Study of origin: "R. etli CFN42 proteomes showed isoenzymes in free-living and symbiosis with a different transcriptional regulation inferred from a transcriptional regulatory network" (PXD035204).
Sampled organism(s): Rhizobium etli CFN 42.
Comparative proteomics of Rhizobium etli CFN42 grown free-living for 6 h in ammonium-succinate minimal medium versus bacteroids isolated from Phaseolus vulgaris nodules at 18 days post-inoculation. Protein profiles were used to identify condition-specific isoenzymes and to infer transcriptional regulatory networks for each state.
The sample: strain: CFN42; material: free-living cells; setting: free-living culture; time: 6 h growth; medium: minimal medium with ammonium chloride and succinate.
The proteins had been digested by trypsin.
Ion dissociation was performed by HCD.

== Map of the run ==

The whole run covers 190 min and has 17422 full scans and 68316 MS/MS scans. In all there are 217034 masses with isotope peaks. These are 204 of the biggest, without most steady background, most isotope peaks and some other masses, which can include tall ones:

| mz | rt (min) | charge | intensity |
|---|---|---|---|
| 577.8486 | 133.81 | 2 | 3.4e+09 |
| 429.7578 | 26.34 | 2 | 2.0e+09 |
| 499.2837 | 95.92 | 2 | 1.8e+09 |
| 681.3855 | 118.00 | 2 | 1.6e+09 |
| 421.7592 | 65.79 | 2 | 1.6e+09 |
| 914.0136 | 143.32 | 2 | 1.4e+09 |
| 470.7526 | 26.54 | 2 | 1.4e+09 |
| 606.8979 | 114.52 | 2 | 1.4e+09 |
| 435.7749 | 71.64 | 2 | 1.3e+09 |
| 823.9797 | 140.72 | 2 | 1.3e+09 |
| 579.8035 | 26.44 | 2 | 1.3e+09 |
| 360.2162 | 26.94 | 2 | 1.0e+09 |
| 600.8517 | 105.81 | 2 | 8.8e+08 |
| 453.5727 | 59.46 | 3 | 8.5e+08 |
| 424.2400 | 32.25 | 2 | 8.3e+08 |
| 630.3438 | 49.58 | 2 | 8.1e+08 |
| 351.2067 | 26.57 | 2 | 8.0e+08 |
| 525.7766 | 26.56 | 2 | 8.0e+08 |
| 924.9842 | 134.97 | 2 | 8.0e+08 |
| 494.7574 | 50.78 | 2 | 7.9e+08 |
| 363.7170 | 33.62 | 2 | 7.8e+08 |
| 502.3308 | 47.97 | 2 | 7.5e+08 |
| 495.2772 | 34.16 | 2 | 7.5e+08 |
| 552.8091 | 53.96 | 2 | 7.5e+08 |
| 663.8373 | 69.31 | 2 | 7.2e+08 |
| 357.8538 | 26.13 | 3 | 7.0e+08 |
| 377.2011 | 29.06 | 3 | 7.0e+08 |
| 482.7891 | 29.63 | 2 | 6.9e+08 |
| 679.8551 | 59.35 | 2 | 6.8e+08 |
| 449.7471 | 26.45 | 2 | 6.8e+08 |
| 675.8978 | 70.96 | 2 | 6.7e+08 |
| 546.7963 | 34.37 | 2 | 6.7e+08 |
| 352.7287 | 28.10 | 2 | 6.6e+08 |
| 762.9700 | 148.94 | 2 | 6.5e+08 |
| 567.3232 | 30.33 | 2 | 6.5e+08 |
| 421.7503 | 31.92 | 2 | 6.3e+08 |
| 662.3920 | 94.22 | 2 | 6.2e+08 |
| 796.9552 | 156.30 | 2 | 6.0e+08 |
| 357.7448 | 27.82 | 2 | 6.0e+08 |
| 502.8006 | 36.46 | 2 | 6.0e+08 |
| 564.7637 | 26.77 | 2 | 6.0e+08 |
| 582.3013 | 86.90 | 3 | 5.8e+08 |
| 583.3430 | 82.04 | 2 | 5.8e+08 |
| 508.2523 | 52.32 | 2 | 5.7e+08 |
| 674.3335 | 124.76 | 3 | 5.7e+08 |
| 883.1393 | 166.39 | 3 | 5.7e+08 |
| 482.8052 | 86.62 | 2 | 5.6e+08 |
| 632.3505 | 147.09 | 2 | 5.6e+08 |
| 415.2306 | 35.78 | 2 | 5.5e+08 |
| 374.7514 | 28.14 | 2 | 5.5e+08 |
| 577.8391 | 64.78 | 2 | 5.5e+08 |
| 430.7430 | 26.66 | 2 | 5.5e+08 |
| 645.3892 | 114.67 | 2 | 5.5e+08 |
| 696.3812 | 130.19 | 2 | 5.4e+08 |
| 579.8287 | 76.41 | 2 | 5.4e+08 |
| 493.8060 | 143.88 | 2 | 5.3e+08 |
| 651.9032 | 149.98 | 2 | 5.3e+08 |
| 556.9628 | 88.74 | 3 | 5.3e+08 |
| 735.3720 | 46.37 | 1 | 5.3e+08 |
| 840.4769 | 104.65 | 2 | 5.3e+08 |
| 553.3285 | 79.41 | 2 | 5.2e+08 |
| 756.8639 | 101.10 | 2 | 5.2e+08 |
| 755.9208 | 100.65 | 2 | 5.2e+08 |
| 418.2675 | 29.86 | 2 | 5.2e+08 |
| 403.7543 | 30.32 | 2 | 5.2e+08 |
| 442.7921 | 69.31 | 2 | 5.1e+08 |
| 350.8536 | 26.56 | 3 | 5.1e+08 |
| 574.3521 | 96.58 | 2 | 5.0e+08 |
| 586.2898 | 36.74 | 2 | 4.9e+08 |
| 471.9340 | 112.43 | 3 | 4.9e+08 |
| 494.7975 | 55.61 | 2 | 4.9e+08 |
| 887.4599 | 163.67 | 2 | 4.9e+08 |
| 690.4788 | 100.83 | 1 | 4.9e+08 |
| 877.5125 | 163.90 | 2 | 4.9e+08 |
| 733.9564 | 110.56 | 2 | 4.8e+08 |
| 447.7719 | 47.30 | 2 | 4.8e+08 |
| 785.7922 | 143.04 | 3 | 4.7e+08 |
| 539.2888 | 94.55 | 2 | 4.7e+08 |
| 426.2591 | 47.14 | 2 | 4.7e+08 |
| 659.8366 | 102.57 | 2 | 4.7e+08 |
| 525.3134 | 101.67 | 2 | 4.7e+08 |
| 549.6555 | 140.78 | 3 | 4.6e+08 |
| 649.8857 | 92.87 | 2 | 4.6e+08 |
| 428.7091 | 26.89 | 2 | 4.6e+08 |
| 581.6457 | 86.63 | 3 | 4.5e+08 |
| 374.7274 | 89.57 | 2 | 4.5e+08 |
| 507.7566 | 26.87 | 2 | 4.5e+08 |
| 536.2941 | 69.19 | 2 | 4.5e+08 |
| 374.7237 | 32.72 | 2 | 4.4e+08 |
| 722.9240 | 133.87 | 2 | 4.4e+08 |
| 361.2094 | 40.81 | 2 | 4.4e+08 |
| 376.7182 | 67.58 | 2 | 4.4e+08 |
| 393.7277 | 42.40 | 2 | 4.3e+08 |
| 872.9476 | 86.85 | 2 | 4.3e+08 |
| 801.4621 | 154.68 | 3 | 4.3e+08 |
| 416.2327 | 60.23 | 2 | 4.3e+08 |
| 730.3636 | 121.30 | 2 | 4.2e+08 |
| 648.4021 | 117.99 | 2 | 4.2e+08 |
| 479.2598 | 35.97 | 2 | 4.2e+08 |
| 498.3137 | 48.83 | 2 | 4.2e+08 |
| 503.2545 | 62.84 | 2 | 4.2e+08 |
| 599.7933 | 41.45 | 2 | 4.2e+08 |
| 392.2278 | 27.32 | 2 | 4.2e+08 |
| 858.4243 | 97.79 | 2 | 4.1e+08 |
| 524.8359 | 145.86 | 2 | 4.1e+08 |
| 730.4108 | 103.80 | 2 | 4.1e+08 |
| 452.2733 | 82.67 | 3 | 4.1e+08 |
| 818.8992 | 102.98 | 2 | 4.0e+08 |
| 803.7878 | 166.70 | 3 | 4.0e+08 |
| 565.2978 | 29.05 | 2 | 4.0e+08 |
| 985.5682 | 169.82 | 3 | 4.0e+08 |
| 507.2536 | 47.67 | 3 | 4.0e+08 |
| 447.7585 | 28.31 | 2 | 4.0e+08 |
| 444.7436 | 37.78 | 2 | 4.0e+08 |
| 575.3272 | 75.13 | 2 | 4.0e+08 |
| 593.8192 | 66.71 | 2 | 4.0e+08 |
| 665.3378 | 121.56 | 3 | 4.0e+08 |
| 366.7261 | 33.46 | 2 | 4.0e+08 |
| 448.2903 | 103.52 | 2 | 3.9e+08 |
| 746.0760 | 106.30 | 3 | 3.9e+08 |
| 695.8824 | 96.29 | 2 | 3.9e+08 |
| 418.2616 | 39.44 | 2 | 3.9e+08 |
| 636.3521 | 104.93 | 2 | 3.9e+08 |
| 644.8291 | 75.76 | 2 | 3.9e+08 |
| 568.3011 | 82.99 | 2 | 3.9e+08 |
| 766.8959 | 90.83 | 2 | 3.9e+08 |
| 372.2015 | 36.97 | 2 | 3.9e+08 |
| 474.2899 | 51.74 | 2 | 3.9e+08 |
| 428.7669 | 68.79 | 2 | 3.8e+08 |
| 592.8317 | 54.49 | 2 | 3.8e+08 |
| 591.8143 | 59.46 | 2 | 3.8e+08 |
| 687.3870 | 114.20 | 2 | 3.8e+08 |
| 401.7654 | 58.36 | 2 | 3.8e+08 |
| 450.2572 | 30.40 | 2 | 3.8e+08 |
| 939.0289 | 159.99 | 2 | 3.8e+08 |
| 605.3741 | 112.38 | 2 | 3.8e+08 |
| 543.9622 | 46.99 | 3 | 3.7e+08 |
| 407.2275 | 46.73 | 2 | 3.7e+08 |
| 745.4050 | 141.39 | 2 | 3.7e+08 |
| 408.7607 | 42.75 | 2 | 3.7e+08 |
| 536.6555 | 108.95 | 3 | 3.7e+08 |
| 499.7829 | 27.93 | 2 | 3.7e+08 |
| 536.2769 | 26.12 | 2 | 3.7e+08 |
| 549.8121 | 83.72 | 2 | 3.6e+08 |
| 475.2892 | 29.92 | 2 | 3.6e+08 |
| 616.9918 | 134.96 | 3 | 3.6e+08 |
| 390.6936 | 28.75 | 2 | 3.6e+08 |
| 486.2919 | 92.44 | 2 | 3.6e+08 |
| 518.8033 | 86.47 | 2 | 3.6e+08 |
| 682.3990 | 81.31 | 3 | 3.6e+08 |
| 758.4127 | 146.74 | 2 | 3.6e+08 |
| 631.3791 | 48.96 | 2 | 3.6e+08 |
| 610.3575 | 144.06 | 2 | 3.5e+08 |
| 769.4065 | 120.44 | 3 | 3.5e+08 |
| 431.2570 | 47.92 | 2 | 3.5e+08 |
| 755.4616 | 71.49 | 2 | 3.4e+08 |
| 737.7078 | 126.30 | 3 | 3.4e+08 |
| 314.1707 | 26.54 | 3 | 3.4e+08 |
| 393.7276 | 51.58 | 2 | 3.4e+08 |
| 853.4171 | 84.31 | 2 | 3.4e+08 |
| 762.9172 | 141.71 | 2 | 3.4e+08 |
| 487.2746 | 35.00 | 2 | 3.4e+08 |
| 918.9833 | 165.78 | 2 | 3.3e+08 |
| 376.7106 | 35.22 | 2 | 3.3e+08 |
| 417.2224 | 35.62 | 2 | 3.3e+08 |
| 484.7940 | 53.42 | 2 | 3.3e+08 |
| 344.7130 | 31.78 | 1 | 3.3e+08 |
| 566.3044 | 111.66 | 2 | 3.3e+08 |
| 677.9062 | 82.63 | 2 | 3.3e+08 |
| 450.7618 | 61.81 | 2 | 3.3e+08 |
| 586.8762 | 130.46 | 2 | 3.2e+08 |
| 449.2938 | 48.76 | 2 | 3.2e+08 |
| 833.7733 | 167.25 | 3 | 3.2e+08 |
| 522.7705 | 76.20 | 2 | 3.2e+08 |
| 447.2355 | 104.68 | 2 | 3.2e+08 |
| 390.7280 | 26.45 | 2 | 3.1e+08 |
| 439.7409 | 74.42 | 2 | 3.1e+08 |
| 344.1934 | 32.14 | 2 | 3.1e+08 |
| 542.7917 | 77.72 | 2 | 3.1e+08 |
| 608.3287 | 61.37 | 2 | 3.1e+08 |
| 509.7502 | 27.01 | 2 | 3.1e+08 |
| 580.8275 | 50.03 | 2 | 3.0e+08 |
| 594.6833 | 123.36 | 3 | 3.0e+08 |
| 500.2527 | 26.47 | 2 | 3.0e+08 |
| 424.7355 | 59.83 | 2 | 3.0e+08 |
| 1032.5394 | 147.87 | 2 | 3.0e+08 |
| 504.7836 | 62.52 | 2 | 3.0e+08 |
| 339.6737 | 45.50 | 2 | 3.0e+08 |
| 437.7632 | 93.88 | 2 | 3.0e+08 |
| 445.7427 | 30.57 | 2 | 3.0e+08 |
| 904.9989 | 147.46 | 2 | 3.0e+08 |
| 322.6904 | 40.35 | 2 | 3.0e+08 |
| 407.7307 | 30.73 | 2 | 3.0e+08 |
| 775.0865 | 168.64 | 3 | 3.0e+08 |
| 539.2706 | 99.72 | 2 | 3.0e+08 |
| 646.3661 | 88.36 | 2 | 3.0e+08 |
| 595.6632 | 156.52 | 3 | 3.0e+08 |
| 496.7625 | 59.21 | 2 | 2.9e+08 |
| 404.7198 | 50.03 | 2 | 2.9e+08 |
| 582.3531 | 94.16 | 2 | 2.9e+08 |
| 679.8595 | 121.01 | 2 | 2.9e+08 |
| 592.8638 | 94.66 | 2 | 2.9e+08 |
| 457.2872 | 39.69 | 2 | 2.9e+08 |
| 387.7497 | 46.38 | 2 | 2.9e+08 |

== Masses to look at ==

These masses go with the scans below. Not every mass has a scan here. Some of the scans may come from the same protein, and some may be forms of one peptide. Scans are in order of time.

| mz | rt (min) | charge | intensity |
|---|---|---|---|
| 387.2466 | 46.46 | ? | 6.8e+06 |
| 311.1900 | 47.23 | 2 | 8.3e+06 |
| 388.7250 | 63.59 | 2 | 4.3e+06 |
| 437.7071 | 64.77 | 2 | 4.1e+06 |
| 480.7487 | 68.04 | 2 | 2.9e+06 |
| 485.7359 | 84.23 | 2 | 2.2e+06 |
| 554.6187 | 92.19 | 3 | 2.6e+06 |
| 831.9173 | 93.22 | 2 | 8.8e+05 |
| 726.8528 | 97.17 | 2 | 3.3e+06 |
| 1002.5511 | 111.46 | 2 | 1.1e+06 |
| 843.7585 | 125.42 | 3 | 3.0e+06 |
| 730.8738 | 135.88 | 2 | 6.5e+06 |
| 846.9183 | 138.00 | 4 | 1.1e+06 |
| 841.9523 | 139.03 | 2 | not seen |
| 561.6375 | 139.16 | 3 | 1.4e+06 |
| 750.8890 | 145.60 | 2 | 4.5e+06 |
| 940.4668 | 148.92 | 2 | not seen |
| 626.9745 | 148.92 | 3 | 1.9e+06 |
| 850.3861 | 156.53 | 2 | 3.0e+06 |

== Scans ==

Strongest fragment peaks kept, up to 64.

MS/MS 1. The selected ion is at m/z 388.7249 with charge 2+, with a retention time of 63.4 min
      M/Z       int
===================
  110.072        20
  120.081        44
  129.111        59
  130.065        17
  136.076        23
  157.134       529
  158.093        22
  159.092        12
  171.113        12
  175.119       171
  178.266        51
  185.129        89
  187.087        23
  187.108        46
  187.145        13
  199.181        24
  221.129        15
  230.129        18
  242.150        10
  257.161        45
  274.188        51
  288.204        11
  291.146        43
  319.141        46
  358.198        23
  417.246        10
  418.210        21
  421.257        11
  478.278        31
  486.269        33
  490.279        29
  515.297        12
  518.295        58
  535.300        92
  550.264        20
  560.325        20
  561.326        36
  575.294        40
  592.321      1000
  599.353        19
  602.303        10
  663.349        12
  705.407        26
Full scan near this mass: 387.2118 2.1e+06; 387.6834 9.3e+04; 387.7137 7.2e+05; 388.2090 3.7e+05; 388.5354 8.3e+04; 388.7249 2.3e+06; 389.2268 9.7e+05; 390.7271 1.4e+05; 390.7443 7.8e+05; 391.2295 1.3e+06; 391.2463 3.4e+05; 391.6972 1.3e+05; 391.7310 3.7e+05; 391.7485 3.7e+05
Assignment: ALGGGFVR (very strong, 99%)
Source protein: DNA repair protein RadA (radA, Q2KAA3)
Peaks accounted for:
120.081,Imm-F
157.134,a2
158.093,y1-NH3
171.113,LG internal
175.119,y1
185.129,b2
242.150,b3
257.161,y2-NH3
274.188,y2
319.141,GGGF internal
421.257,y3
478.278,y4
535.300,y5
575.294,y6-NH3
592.321,y6
705.407,y7

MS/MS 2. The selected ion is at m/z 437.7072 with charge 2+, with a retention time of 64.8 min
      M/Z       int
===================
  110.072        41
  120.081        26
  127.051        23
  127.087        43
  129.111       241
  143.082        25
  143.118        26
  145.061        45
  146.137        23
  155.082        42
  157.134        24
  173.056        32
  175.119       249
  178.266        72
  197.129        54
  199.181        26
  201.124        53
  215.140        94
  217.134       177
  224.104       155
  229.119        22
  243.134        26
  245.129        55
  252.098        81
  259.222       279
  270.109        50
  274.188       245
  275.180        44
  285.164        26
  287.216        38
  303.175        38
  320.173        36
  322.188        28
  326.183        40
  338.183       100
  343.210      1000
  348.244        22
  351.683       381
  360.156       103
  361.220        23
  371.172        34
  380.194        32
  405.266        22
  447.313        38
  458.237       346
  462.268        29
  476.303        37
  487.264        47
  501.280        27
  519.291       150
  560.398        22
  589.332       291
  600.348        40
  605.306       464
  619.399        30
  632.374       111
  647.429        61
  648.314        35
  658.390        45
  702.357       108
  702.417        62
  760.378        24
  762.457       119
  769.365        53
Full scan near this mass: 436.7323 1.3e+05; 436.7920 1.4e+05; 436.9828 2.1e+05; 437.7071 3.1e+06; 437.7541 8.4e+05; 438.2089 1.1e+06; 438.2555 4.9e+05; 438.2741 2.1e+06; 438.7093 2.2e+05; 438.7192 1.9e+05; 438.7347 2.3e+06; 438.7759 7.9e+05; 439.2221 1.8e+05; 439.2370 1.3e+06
Assignment: DGPFDPAR (very strong, 99%)
Source protein: gamma-glutamyl-gamma-aminobutyrate hydrolase (RHE_CH03620, Q2K461)
Peaks accounted for:
120.081,Imm-F
127.087,GP-CO internal
145.061,a2
155.082,GP internal
173.056,b2
175.119,y1
217.134,PF-CO internal
245.129,PF internal
252.098,b3-H2O
270.109,b3
326.183,y3-NH3
343.210,y3
351.683,y6^2+
360.156,PFD internal
380.194,y7^2+
458.237,y4
605.306,y5
702.357,y6

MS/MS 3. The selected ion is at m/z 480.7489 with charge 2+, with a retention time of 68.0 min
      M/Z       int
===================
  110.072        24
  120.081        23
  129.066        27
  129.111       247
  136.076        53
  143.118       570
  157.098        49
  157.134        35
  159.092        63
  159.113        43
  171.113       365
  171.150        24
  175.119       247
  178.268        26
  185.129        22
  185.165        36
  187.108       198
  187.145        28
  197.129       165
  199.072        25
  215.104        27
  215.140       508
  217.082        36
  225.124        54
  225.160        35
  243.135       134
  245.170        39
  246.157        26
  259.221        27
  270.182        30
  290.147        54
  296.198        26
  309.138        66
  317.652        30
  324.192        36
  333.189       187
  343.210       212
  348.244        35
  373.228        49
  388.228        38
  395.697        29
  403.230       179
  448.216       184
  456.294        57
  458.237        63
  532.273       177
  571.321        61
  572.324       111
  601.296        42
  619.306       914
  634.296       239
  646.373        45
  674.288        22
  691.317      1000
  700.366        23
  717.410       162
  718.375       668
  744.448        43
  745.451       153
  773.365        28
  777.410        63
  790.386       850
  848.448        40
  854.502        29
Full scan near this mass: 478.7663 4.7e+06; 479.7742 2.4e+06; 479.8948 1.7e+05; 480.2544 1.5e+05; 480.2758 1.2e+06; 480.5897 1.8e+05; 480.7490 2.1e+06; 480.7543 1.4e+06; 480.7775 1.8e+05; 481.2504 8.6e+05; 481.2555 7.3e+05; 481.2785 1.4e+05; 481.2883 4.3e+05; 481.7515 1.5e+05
Assignment: AVVGWDSAR (very strong, 99%)
Source protein: DNA repair protein RadA (radA, Q2KAA3)
Peaks accounted for:
143.118,a2
157.098,VG internal
159.092,Imm-W
171.113,b2
175.119,y1
246.157,y2
270.182,b3
309.138,y5-NH3^2+
317.652,y5^2+
333.189,y3
395.697,y7^2+
448.216,y4
634.296,y5
674.288,y6-NH3
691.317,y6
773.365,y7-NH3
790.386,y7
Probable second peptide in the scan: EIVSELDR (2+), giving b2 243.135, y2 290.147, y3 403.230, y4 532.273, y5 619.306, y6 718.375

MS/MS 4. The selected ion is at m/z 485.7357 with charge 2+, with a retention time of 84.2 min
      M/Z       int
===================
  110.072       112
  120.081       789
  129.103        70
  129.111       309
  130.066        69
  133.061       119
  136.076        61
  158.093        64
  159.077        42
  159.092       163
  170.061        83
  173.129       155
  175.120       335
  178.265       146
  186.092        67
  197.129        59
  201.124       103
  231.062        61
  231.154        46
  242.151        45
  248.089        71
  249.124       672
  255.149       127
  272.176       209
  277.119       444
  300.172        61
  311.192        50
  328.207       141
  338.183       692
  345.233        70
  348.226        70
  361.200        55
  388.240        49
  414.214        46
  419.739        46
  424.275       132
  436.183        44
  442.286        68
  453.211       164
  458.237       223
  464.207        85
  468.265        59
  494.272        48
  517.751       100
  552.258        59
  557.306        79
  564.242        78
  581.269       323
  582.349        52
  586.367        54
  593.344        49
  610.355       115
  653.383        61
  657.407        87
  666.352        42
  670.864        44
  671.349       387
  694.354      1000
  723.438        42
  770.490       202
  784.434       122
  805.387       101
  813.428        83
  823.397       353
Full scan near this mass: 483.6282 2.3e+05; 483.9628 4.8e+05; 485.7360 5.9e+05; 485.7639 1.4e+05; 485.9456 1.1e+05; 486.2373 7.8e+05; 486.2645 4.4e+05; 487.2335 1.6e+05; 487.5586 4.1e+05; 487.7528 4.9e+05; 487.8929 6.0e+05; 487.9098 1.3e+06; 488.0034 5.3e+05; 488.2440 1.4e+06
Assignment: FELQDYR (very strong, 99%)
Source protein: Cyclopropane-fatty-acyl-phospholipid synthase protein (cfa, Q2KBT3)
Peaks accounted for:
120.081,Imm-F
136.076,Imm-Y
158.093,y1-NH3
175.120,y1
242.151,LQ internal
249.124,a2
277.119,b2
338.183,y2
436.183,y3-NH3
453.211,y3
564.242,y4-NH3
581.269,y4
694.354,y5
805.387,y6-H2O
823.397,y6

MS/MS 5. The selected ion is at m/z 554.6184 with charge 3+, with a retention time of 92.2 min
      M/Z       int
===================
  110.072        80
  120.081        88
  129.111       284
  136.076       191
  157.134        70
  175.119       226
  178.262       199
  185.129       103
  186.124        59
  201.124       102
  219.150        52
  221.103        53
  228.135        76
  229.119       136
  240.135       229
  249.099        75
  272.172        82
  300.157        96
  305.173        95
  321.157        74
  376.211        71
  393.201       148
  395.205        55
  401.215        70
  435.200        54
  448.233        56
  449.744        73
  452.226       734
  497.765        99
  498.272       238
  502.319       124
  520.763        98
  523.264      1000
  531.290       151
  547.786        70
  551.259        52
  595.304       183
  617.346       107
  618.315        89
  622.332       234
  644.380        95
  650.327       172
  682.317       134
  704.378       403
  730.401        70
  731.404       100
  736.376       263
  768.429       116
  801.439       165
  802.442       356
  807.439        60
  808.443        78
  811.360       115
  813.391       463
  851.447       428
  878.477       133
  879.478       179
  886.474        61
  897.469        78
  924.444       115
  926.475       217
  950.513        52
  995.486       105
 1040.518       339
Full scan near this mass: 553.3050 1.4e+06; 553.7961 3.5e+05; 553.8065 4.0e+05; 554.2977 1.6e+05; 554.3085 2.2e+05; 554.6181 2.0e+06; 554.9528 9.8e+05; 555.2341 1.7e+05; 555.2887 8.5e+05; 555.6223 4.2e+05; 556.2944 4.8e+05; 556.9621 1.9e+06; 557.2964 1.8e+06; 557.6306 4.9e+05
Assignment: LGQHDVYLNVAGGYR (very strong, 99%)
Source protein: DNA repair protein RadA (radA, Q2KAA3)
Peaks accounted for:
110.072,Imm-H
136.076,Imm-Y
175.119,y1
228.135,LN internal
321.157,y2-NH3
395.205,y3
435.200,y4-NH3
452.226,y4
520.763,b9^2+
523.264,y5
547.786,y10-NH3^2+
551.259,b5
622.332,y6
650.327,b6
736.376,y7
813.391,b7
926.475,b8
1040.518,b9

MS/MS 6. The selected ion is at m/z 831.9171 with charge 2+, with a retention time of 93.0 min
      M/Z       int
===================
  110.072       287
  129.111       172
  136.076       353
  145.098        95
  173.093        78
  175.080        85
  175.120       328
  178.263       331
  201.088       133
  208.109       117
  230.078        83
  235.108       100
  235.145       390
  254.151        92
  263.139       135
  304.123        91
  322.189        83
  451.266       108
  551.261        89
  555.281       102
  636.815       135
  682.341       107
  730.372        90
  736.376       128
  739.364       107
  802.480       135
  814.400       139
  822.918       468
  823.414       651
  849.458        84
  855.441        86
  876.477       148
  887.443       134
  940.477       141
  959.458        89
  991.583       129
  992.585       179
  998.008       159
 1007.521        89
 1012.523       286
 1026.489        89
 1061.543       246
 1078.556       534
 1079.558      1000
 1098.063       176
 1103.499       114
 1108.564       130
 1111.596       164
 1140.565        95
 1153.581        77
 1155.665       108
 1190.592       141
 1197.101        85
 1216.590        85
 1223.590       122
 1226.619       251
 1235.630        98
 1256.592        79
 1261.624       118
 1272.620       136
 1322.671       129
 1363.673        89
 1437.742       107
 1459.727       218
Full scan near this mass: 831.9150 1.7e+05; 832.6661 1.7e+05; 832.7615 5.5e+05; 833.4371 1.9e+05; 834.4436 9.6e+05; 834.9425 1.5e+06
Assignment: LGQ(deam)HDVYLNVAGGYR (strong, 85%); alternatively LGQHDVYLNVAGGYR isolated at M+1 (very weak, 5%)
Source protein: DNA repair protein RadA (radA, Q2KAA3)
Peaks accounted for under the best match:
110.072,Imm-H
136.076,Imm-Y
175.120,y1
682.341,y12^2+
736.376,y7
822.918,precursor-H2O^2+
823.414,precursor-H2O^2+ M+1
849.458,y8
1012.523,y9
1111.596,y10
1140.565,b10
1226.619,y11
1363.673,y12

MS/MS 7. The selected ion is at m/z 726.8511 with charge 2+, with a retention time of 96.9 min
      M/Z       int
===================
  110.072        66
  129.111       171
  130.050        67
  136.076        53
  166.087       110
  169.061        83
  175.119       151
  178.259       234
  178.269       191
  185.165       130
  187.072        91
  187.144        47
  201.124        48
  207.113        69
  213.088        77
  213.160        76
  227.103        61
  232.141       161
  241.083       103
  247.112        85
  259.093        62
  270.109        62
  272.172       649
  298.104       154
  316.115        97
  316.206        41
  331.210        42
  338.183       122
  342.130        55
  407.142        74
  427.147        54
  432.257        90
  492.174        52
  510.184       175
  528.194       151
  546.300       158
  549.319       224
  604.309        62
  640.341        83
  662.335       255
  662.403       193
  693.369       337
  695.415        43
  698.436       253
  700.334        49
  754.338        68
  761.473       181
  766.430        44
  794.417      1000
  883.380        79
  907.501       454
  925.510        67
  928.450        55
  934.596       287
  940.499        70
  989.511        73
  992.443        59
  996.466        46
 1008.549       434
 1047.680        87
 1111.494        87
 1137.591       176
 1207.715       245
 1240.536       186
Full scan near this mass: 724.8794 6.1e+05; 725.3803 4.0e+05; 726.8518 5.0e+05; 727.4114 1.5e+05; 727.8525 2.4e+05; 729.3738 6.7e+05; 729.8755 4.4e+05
Assignment: EGEETITFNTVGR (very strong, 99%)
Source protein: NTF2 domain-containing protein (NXC12_CH01022, A0AAN1EIW0)
Peaks accounted for:
169.061,b2-H2O
175.119,y1
187.072,b2
201.124,TV internal
232.141,y2
241.083,EE-H2O internal
259.093,EE internal
298.104,b3-H2O
316.115,b3
331.210,y3
338.183,y6-H2O^2+
427.147,b4-H2O
432.257,y4
528.194,b5-H2O
546.300,y5
662.335,y12^2+
693.369,y6
794.417,y7
907.501,y8
1008.549,y9
1137.591,y10

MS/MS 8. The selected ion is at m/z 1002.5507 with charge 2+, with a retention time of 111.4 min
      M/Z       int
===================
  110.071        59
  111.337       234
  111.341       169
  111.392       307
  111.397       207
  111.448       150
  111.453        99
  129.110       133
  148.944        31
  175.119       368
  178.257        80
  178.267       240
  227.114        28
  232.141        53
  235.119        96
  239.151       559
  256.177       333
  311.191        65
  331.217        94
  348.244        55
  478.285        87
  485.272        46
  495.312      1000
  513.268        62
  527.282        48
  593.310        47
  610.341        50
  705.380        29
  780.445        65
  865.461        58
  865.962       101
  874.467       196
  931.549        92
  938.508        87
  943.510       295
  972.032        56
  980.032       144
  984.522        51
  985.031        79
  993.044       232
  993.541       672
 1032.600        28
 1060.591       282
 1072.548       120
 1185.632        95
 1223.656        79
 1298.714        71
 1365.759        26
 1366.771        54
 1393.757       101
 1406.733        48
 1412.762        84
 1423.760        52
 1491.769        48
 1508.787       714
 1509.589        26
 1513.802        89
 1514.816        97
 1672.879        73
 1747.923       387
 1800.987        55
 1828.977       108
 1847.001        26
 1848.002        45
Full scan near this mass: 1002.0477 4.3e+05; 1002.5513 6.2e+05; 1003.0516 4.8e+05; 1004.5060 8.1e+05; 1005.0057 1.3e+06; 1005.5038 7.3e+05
Assignment: none found

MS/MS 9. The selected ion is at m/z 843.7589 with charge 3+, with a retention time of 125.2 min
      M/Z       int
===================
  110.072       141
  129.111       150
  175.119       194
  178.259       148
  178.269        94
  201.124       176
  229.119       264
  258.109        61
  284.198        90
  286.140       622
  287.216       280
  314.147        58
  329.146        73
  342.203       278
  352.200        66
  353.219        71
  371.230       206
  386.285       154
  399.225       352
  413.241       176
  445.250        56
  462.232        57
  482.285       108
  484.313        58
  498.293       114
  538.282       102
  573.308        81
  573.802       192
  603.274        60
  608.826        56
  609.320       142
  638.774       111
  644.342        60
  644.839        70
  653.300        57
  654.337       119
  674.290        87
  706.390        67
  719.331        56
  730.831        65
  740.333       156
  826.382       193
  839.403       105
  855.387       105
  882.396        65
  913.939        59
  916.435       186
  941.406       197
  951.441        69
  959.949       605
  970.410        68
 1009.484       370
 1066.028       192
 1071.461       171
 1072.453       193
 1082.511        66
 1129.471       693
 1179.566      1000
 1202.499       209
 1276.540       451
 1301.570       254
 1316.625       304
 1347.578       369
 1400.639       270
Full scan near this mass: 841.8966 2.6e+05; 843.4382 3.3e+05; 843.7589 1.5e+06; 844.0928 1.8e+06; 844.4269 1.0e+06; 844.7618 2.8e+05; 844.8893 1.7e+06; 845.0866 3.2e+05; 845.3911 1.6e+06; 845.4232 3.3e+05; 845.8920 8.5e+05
Assignment: IDGLLVSGSASNVHPSLYGAEATDR (very strong, 99%)
Source protein: gamma-glutamyl-gamma-aminobutyrate hydrolase (RHE_CH03620, Q2K461)
Peaks accounted for:
110.072,Imm-H
175.119,y1
201.124,a2
229.119,b2
258.109,GAE internal
284.198,GLL internal
286.140,b3
329.146,GAEA internal
371.230,a4
399.225,b4
462.232,y4
719.331,y7
882.396,y8
916.435,y18^2+
951.441,y19-NH3^2+
959.949,y19^2+
1009.484,y20^2+
1066.028,y21^2+
1082.511,y10
1179.566,y11
1316.625,y12

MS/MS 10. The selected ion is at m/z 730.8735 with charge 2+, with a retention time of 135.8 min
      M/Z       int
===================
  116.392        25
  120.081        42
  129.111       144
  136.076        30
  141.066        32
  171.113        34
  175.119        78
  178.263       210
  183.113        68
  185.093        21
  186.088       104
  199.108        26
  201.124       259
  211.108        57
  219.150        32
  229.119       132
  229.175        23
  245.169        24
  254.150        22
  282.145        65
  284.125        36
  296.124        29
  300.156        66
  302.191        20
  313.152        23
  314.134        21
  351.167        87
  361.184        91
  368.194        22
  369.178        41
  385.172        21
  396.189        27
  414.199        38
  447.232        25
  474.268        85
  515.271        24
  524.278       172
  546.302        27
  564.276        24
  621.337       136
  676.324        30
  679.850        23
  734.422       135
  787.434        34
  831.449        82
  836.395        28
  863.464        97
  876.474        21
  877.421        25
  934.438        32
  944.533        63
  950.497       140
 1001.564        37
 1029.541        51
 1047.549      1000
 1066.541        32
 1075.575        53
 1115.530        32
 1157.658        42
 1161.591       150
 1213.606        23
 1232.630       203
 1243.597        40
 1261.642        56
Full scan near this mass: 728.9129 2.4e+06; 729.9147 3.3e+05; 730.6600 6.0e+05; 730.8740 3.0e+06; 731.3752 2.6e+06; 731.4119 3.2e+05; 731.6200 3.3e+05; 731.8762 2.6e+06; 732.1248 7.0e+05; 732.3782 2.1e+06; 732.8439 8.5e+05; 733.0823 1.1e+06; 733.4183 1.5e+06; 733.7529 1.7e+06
Assignment: EVANPSELFLGER (very strong, 99%)
Source protein: DNA repair protein RadA (radA, Q2KAA3)
Peaks accounted for:
120.081,Imm-F
171.113,VA internal
175.119,y1
185.093,PS internal
186.088,AN internal
201.124,a2
211.108,b2-H2O
229.119,b2
282.145,b3-H2O
296.124,PSE-H2O internal
300.156,b3
314.134,PSE internal
361.184,y3
396.189,b4-H2O
414.199,b4
474.268,y4
515.271,y9-H2O^2+
524.278,y9^2+
621.337,y5
734.422,y6
863.464,y7
950.497,y8
1029.541,y9-H2O
1047.549,y9
1161.591,y10
1232.630,y11

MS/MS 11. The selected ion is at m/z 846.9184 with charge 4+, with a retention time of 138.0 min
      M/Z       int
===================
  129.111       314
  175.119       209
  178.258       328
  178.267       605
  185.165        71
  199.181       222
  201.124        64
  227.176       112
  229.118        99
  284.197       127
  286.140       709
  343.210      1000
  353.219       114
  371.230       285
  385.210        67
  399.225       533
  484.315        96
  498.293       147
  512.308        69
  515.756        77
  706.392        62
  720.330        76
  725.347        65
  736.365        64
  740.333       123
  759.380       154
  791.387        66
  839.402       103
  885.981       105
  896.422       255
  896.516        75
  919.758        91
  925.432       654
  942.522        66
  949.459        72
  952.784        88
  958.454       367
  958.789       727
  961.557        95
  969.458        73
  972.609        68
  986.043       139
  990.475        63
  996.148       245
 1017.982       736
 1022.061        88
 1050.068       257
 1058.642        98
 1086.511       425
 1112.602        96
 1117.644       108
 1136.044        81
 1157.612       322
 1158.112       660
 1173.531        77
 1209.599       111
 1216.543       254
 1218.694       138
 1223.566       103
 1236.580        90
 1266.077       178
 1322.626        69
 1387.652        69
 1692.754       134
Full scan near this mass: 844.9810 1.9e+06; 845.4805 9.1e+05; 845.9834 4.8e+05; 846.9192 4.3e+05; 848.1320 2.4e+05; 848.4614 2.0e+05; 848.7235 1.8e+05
Against scan 9, this peptide measures about 855.39 Da heavier. Shared peaks include that scan's b2, b3, b4 and y1. Shifted by that mass, divided by the ion's charge: that scan's y19^2+ to 1387.652 (y27^2+ here).
Assignment: IDGLLVSGSASNVHPSLYGAEATDRDGPFDPAR (strong, 90%)
Source protein: gamma-glutamyl-gamma-aminobutyrate hydrolase (RHE_CH03620, Q2K461)
Peaks accounted for:
175.119,y1
199.181,LL-CO internal
201.124,a2
227.176,LL internal
229.118,b2
284.197,GLL internal
286.140,b3
343.210,y3
371.230,a4
399.225,b4
484.315,a5
512.308,b5
515.756,y9^2+
759.380,y7
896.422,y26^3+
925.432,y27^3+
958.454,y28^3+
958.789,y28^3+ M+1
969.458,y18^2+
996.148,y29^3+
1017.982,y19^2+
1086.511,y20^2+
1136.044,y21^2+
1236.580,y23^2+
1387.652,y27^2+

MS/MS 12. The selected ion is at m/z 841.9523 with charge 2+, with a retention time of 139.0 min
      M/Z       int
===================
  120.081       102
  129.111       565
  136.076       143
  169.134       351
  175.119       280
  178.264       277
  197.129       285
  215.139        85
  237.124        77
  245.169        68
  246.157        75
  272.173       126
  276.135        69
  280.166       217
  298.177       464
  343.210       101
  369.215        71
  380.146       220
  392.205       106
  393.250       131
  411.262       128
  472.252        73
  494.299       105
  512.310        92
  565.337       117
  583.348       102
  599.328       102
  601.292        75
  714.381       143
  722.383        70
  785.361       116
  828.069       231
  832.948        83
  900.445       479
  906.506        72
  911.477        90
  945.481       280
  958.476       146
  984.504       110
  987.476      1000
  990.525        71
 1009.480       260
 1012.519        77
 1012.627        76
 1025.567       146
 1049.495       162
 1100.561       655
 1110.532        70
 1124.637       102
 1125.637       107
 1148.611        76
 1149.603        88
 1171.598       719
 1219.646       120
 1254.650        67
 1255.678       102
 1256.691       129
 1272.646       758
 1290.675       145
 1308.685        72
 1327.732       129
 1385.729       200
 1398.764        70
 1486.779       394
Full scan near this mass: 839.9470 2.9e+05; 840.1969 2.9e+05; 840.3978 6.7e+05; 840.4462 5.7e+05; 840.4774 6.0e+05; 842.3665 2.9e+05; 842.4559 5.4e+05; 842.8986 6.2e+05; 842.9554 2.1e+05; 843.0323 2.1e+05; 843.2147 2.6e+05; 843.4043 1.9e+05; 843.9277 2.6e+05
Assignment: PVTLTALSGEIEEAPR (very strong, 99%)
Source protein: DNA repair protein RadA (radA, Q2KAA3)
Peaks accounted for:
169.134,a2
175.119,y1
197.129,b2
215.139,TL internal
272.173,y2
280.166,b3-H2O
298.177,b3
343.210,y3
393.250,b4-H2O
411.262,b4
472.252,y4
494.299,b5-H2O
512.310,b5
565.337,b6-H2O
583.348,b6
601.292,y5
714.381,y6
832.948,precursor-H2O^2+
900.445,y8
987.476,y9
1100.561,y10
1171.598,y11
1272.646,y12
1385.729,y13
1486.779,y14

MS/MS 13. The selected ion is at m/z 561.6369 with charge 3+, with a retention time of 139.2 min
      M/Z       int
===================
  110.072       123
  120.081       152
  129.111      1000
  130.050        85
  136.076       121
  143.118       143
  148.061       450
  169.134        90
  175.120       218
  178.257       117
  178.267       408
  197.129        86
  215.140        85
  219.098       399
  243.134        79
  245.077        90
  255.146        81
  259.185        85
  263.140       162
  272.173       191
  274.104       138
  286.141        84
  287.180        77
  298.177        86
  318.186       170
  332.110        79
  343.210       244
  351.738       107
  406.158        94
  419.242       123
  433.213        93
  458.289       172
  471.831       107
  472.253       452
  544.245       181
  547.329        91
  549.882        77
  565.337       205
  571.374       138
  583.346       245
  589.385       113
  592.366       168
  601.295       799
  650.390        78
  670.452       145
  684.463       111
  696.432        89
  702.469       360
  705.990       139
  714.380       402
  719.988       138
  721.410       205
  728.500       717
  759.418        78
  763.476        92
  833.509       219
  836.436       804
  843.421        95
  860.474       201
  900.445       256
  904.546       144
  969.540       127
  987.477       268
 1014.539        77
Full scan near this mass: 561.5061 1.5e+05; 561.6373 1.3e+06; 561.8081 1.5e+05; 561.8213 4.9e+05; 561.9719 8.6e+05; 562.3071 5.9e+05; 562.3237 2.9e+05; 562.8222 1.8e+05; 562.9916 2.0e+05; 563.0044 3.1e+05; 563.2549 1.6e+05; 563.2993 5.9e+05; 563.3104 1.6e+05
Same neutral mass as scan 12, at another charge and at about the same time. The peaks in common include scan 12's y1, y2, y3, y4, y5, y6, y8 and y9.
Assignment: PVTLTALSGEIEEAPR (very strong, 99%)
Source protein: DNA repair protein RadA (radA, Q2KAA3)
Peaks accounted for:
169.134,a2
175.120,y1
197.129,b2
255.146,y2-NH3
272.173,y2
274.104,SGE internal
298.177,b3
343.210,y3
472.253,y4
565.337,b6-H2O
583.346,b6
601.295,y5
696.432,b7
714.380,y6
843.421,y7
900.445,y8
987.477,y9

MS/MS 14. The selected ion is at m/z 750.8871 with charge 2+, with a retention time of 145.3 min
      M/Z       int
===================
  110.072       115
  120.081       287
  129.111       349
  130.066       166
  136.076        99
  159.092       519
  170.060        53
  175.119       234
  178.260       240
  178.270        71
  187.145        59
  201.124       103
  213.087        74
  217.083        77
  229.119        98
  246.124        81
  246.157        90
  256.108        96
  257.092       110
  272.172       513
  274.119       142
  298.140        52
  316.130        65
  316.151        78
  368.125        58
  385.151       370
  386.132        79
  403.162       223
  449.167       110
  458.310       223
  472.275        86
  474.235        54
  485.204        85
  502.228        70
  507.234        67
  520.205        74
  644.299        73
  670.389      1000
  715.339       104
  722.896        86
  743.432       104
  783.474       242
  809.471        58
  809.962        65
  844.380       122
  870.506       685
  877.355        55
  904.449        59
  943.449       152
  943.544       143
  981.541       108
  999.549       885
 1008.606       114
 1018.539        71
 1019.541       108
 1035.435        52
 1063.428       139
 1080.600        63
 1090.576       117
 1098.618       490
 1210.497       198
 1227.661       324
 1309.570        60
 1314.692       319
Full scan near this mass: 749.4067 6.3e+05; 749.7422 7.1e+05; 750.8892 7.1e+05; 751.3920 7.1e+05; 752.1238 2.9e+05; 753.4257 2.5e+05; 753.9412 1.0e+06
Assignment: WSEVESLPDLVAR (very strong, 99%)
Source protein: DNA repair protein RadA (radA, Q2KAA3)
Peaks accounted for:
159.092,Imm-W
175.119,y1
201.124,SL internal
213.087,PD internal
217.083,SE internal
229.119,EV internal
246.124,a2
246.157,y2
256.108,b2-H2O
274.119,b2
298.140,SEV-H2O internal
316.151,SEV internal
385.151,b3-H2O
403.162,b3
458.310,y4
474.235,a4
502.228,b4
670.389,y6
783.474,y7
870.506,y8
981.541,y9-H2O
999.549,y9
1080.600,y10-H2O
1098.618,y10
1227.661,y11
1314.692,y12

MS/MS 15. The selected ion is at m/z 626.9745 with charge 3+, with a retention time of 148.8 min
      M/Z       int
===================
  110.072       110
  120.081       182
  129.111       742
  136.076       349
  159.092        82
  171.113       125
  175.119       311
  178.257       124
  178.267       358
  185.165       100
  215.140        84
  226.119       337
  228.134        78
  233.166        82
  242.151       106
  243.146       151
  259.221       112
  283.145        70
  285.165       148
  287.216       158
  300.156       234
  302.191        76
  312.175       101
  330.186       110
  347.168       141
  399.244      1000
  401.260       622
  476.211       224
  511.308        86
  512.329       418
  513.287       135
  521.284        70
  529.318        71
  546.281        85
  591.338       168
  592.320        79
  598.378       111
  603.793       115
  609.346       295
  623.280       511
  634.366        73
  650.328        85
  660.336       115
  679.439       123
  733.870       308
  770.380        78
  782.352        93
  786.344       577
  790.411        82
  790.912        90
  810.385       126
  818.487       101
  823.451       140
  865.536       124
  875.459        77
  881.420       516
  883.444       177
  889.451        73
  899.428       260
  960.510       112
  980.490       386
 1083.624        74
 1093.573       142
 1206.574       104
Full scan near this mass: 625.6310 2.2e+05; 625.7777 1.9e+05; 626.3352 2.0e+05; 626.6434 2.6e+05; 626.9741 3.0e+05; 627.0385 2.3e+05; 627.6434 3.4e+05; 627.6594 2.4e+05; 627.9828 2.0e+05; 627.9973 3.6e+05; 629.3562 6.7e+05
Assignment: VVEHMVDAVLYFEGDR (very strong, 99%)
Source protein: DNA repair protein RadA (radA, Q2KAA3)
Peaks accounted for:
110.072,Imm-H
120.081,Imm-F
136.076,Imm-Y
175.119,y1
347.168,y3
476.211,y4
623.280,y5
786.344,y6
810.385,b7
881.420,b8
899.428,y7
980.490,b9
1093.573,b10

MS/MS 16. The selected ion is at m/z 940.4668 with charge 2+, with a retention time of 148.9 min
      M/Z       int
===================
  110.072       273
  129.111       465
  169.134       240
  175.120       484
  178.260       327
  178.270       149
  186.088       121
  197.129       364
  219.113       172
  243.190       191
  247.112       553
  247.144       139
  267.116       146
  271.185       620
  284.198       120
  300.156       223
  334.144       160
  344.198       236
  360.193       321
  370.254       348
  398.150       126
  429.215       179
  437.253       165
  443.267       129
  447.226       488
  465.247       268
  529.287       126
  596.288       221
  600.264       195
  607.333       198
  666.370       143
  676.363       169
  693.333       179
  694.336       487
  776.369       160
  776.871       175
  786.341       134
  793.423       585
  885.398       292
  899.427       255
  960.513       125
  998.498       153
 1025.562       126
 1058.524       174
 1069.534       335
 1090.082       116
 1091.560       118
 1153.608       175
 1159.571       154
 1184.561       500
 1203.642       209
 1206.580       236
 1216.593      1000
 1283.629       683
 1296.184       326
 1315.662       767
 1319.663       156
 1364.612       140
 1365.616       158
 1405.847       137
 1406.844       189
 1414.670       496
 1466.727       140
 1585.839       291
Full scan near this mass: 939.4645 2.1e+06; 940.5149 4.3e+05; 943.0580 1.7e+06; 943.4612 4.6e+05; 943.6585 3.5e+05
Assignment: VVEHMVDAVLYFEGDR isolated at M+1 (strong, 90%)
Source protein: DNA repair protein RadA (radA, Q2KAA3)
Peaks accounted for:
110.072,Imm-H
175.120,y1
284.198,AVL internal
334.144,FEG internal
398.150,EHM internal
437.253,a4
465.247,b4
596.288,b5
776.369,y13^2+
776.871,y13^2+ M+1
786.341,y6
899.427,y7
998.498,y8
1069.534,y9
1184.561,y10
1283.629,y11
1414.670,y12

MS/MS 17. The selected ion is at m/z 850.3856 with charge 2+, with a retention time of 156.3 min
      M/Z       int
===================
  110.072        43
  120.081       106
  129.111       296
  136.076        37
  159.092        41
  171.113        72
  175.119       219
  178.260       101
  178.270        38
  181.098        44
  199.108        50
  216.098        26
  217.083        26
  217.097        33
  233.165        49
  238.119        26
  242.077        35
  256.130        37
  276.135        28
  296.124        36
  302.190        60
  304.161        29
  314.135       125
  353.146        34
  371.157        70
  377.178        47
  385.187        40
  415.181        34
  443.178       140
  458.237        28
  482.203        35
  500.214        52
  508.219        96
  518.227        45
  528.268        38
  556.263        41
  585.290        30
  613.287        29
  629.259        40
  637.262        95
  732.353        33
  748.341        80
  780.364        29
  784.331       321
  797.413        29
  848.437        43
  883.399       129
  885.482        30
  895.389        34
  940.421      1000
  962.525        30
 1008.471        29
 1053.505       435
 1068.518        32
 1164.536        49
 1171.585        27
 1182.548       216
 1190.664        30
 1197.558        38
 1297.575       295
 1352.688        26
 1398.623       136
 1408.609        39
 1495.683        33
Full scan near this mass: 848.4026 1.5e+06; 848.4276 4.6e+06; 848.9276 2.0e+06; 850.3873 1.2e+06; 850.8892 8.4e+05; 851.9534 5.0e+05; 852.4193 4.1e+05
Assignment: FGPTDEIGVFEMSDR (very strong, 99%)
Source protein: DNA repair protein RadA (radA, Q2KAA3)
Peaks accounted for:
120.081,Imm-F
171.113,IG internal
175.119,y1
181.098,PT-H2O internal
199.108,PT internal
217.083,TD internal
238.119,GPT-H2O internal
256.130,GPT internal
296.124,PTD-H2O internal
314.135,PTD internal
371.157,GPTD internal
377.178,y3
385.187,b4-H2O
415.181,DEIG internal
443.178,PTDE internal
500.214,b5-H2O
508.219,y4
518.227,b5
556.263,PTDEI internal
613.287,PTDEIG internal
629.259,b6-H2O
637.262,y5
748.341,y13^2+
784.331,y6
883.399,y7
940.421,y8
1053.505,y9
1164.536,y10-H2O
1182.548,y10
1297.575,y11
1398.623,y12
1495.683,y13

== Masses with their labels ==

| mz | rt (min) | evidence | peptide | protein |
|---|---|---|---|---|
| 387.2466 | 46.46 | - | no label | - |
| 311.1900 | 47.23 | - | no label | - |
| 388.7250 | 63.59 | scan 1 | ALGGGFVR | radA |
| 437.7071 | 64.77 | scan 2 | DGPFDPAR | gamma-glutamyl-gamma-aminobutyrate hydrolase (Q2K461) |
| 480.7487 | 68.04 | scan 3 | AVVGWDSAR | radA |
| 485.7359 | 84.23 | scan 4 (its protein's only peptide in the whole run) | FELQDYR | cfa (rests on one peptide) |
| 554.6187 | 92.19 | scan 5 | LGQHDVYLNVAGGYR | radA |
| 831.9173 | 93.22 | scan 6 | LGQ(deam)HDVYLNVAGGYR | radA |
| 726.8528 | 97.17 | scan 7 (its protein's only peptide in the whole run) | EGEETITFNTVGR | NTF2 domain-containing protein (A0AAN1EIW0) (rests on one peptide) |
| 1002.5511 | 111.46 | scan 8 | no label | - |
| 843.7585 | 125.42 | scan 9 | IDGLLVSGSASNVHPSLYGAEATDR | gamma-glutamyl-gamma-aminobutyrate hydrolase (Q2K461) |
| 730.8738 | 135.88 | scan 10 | EVANPSELFLGER | radA |
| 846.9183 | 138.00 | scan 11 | IDGLLVSGSASNVHPSLYGAEATDRDGPFDPAR | gamma-glutamyl-gamma-aminobutyrate hydrolase (Q2K461) |
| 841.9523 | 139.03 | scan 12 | PVTLTALSGEIEEAPR | radA |
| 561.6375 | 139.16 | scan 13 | PVTLTALSGEIEEAPR | radA |
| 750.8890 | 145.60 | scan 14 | WSEVESLPDLVAR | radA |
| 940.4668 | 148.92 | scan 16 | VVEHMVDAVLYFEGDR isolated at M+1 | radA |
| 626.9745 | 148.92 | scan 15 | VVEHMVDAVLYFEGDR | radA |
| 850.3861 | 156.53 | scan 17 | FGPTDEIGVFEMSDR | radA |

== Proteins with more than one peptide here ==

- Scans 1, 3, 5, 6, 10, 12, 13, 14, 15, 16 and 17: 8 peptides of DNA repair protein RadA (radA, Q2KAA3). These scans cover residues 55-70, 81-88, 228-243, 257-271, 275-287, 325-333, 349-363 and 440-452 of its 466 residues.
- Scans 2, 9 and 11: 3 peptides of gamma-glutamyl-gamma-aminobutyrate hydrolase (RHE_CH03620, Q2K461). These scans cover residues 148-180 of its 349 residues.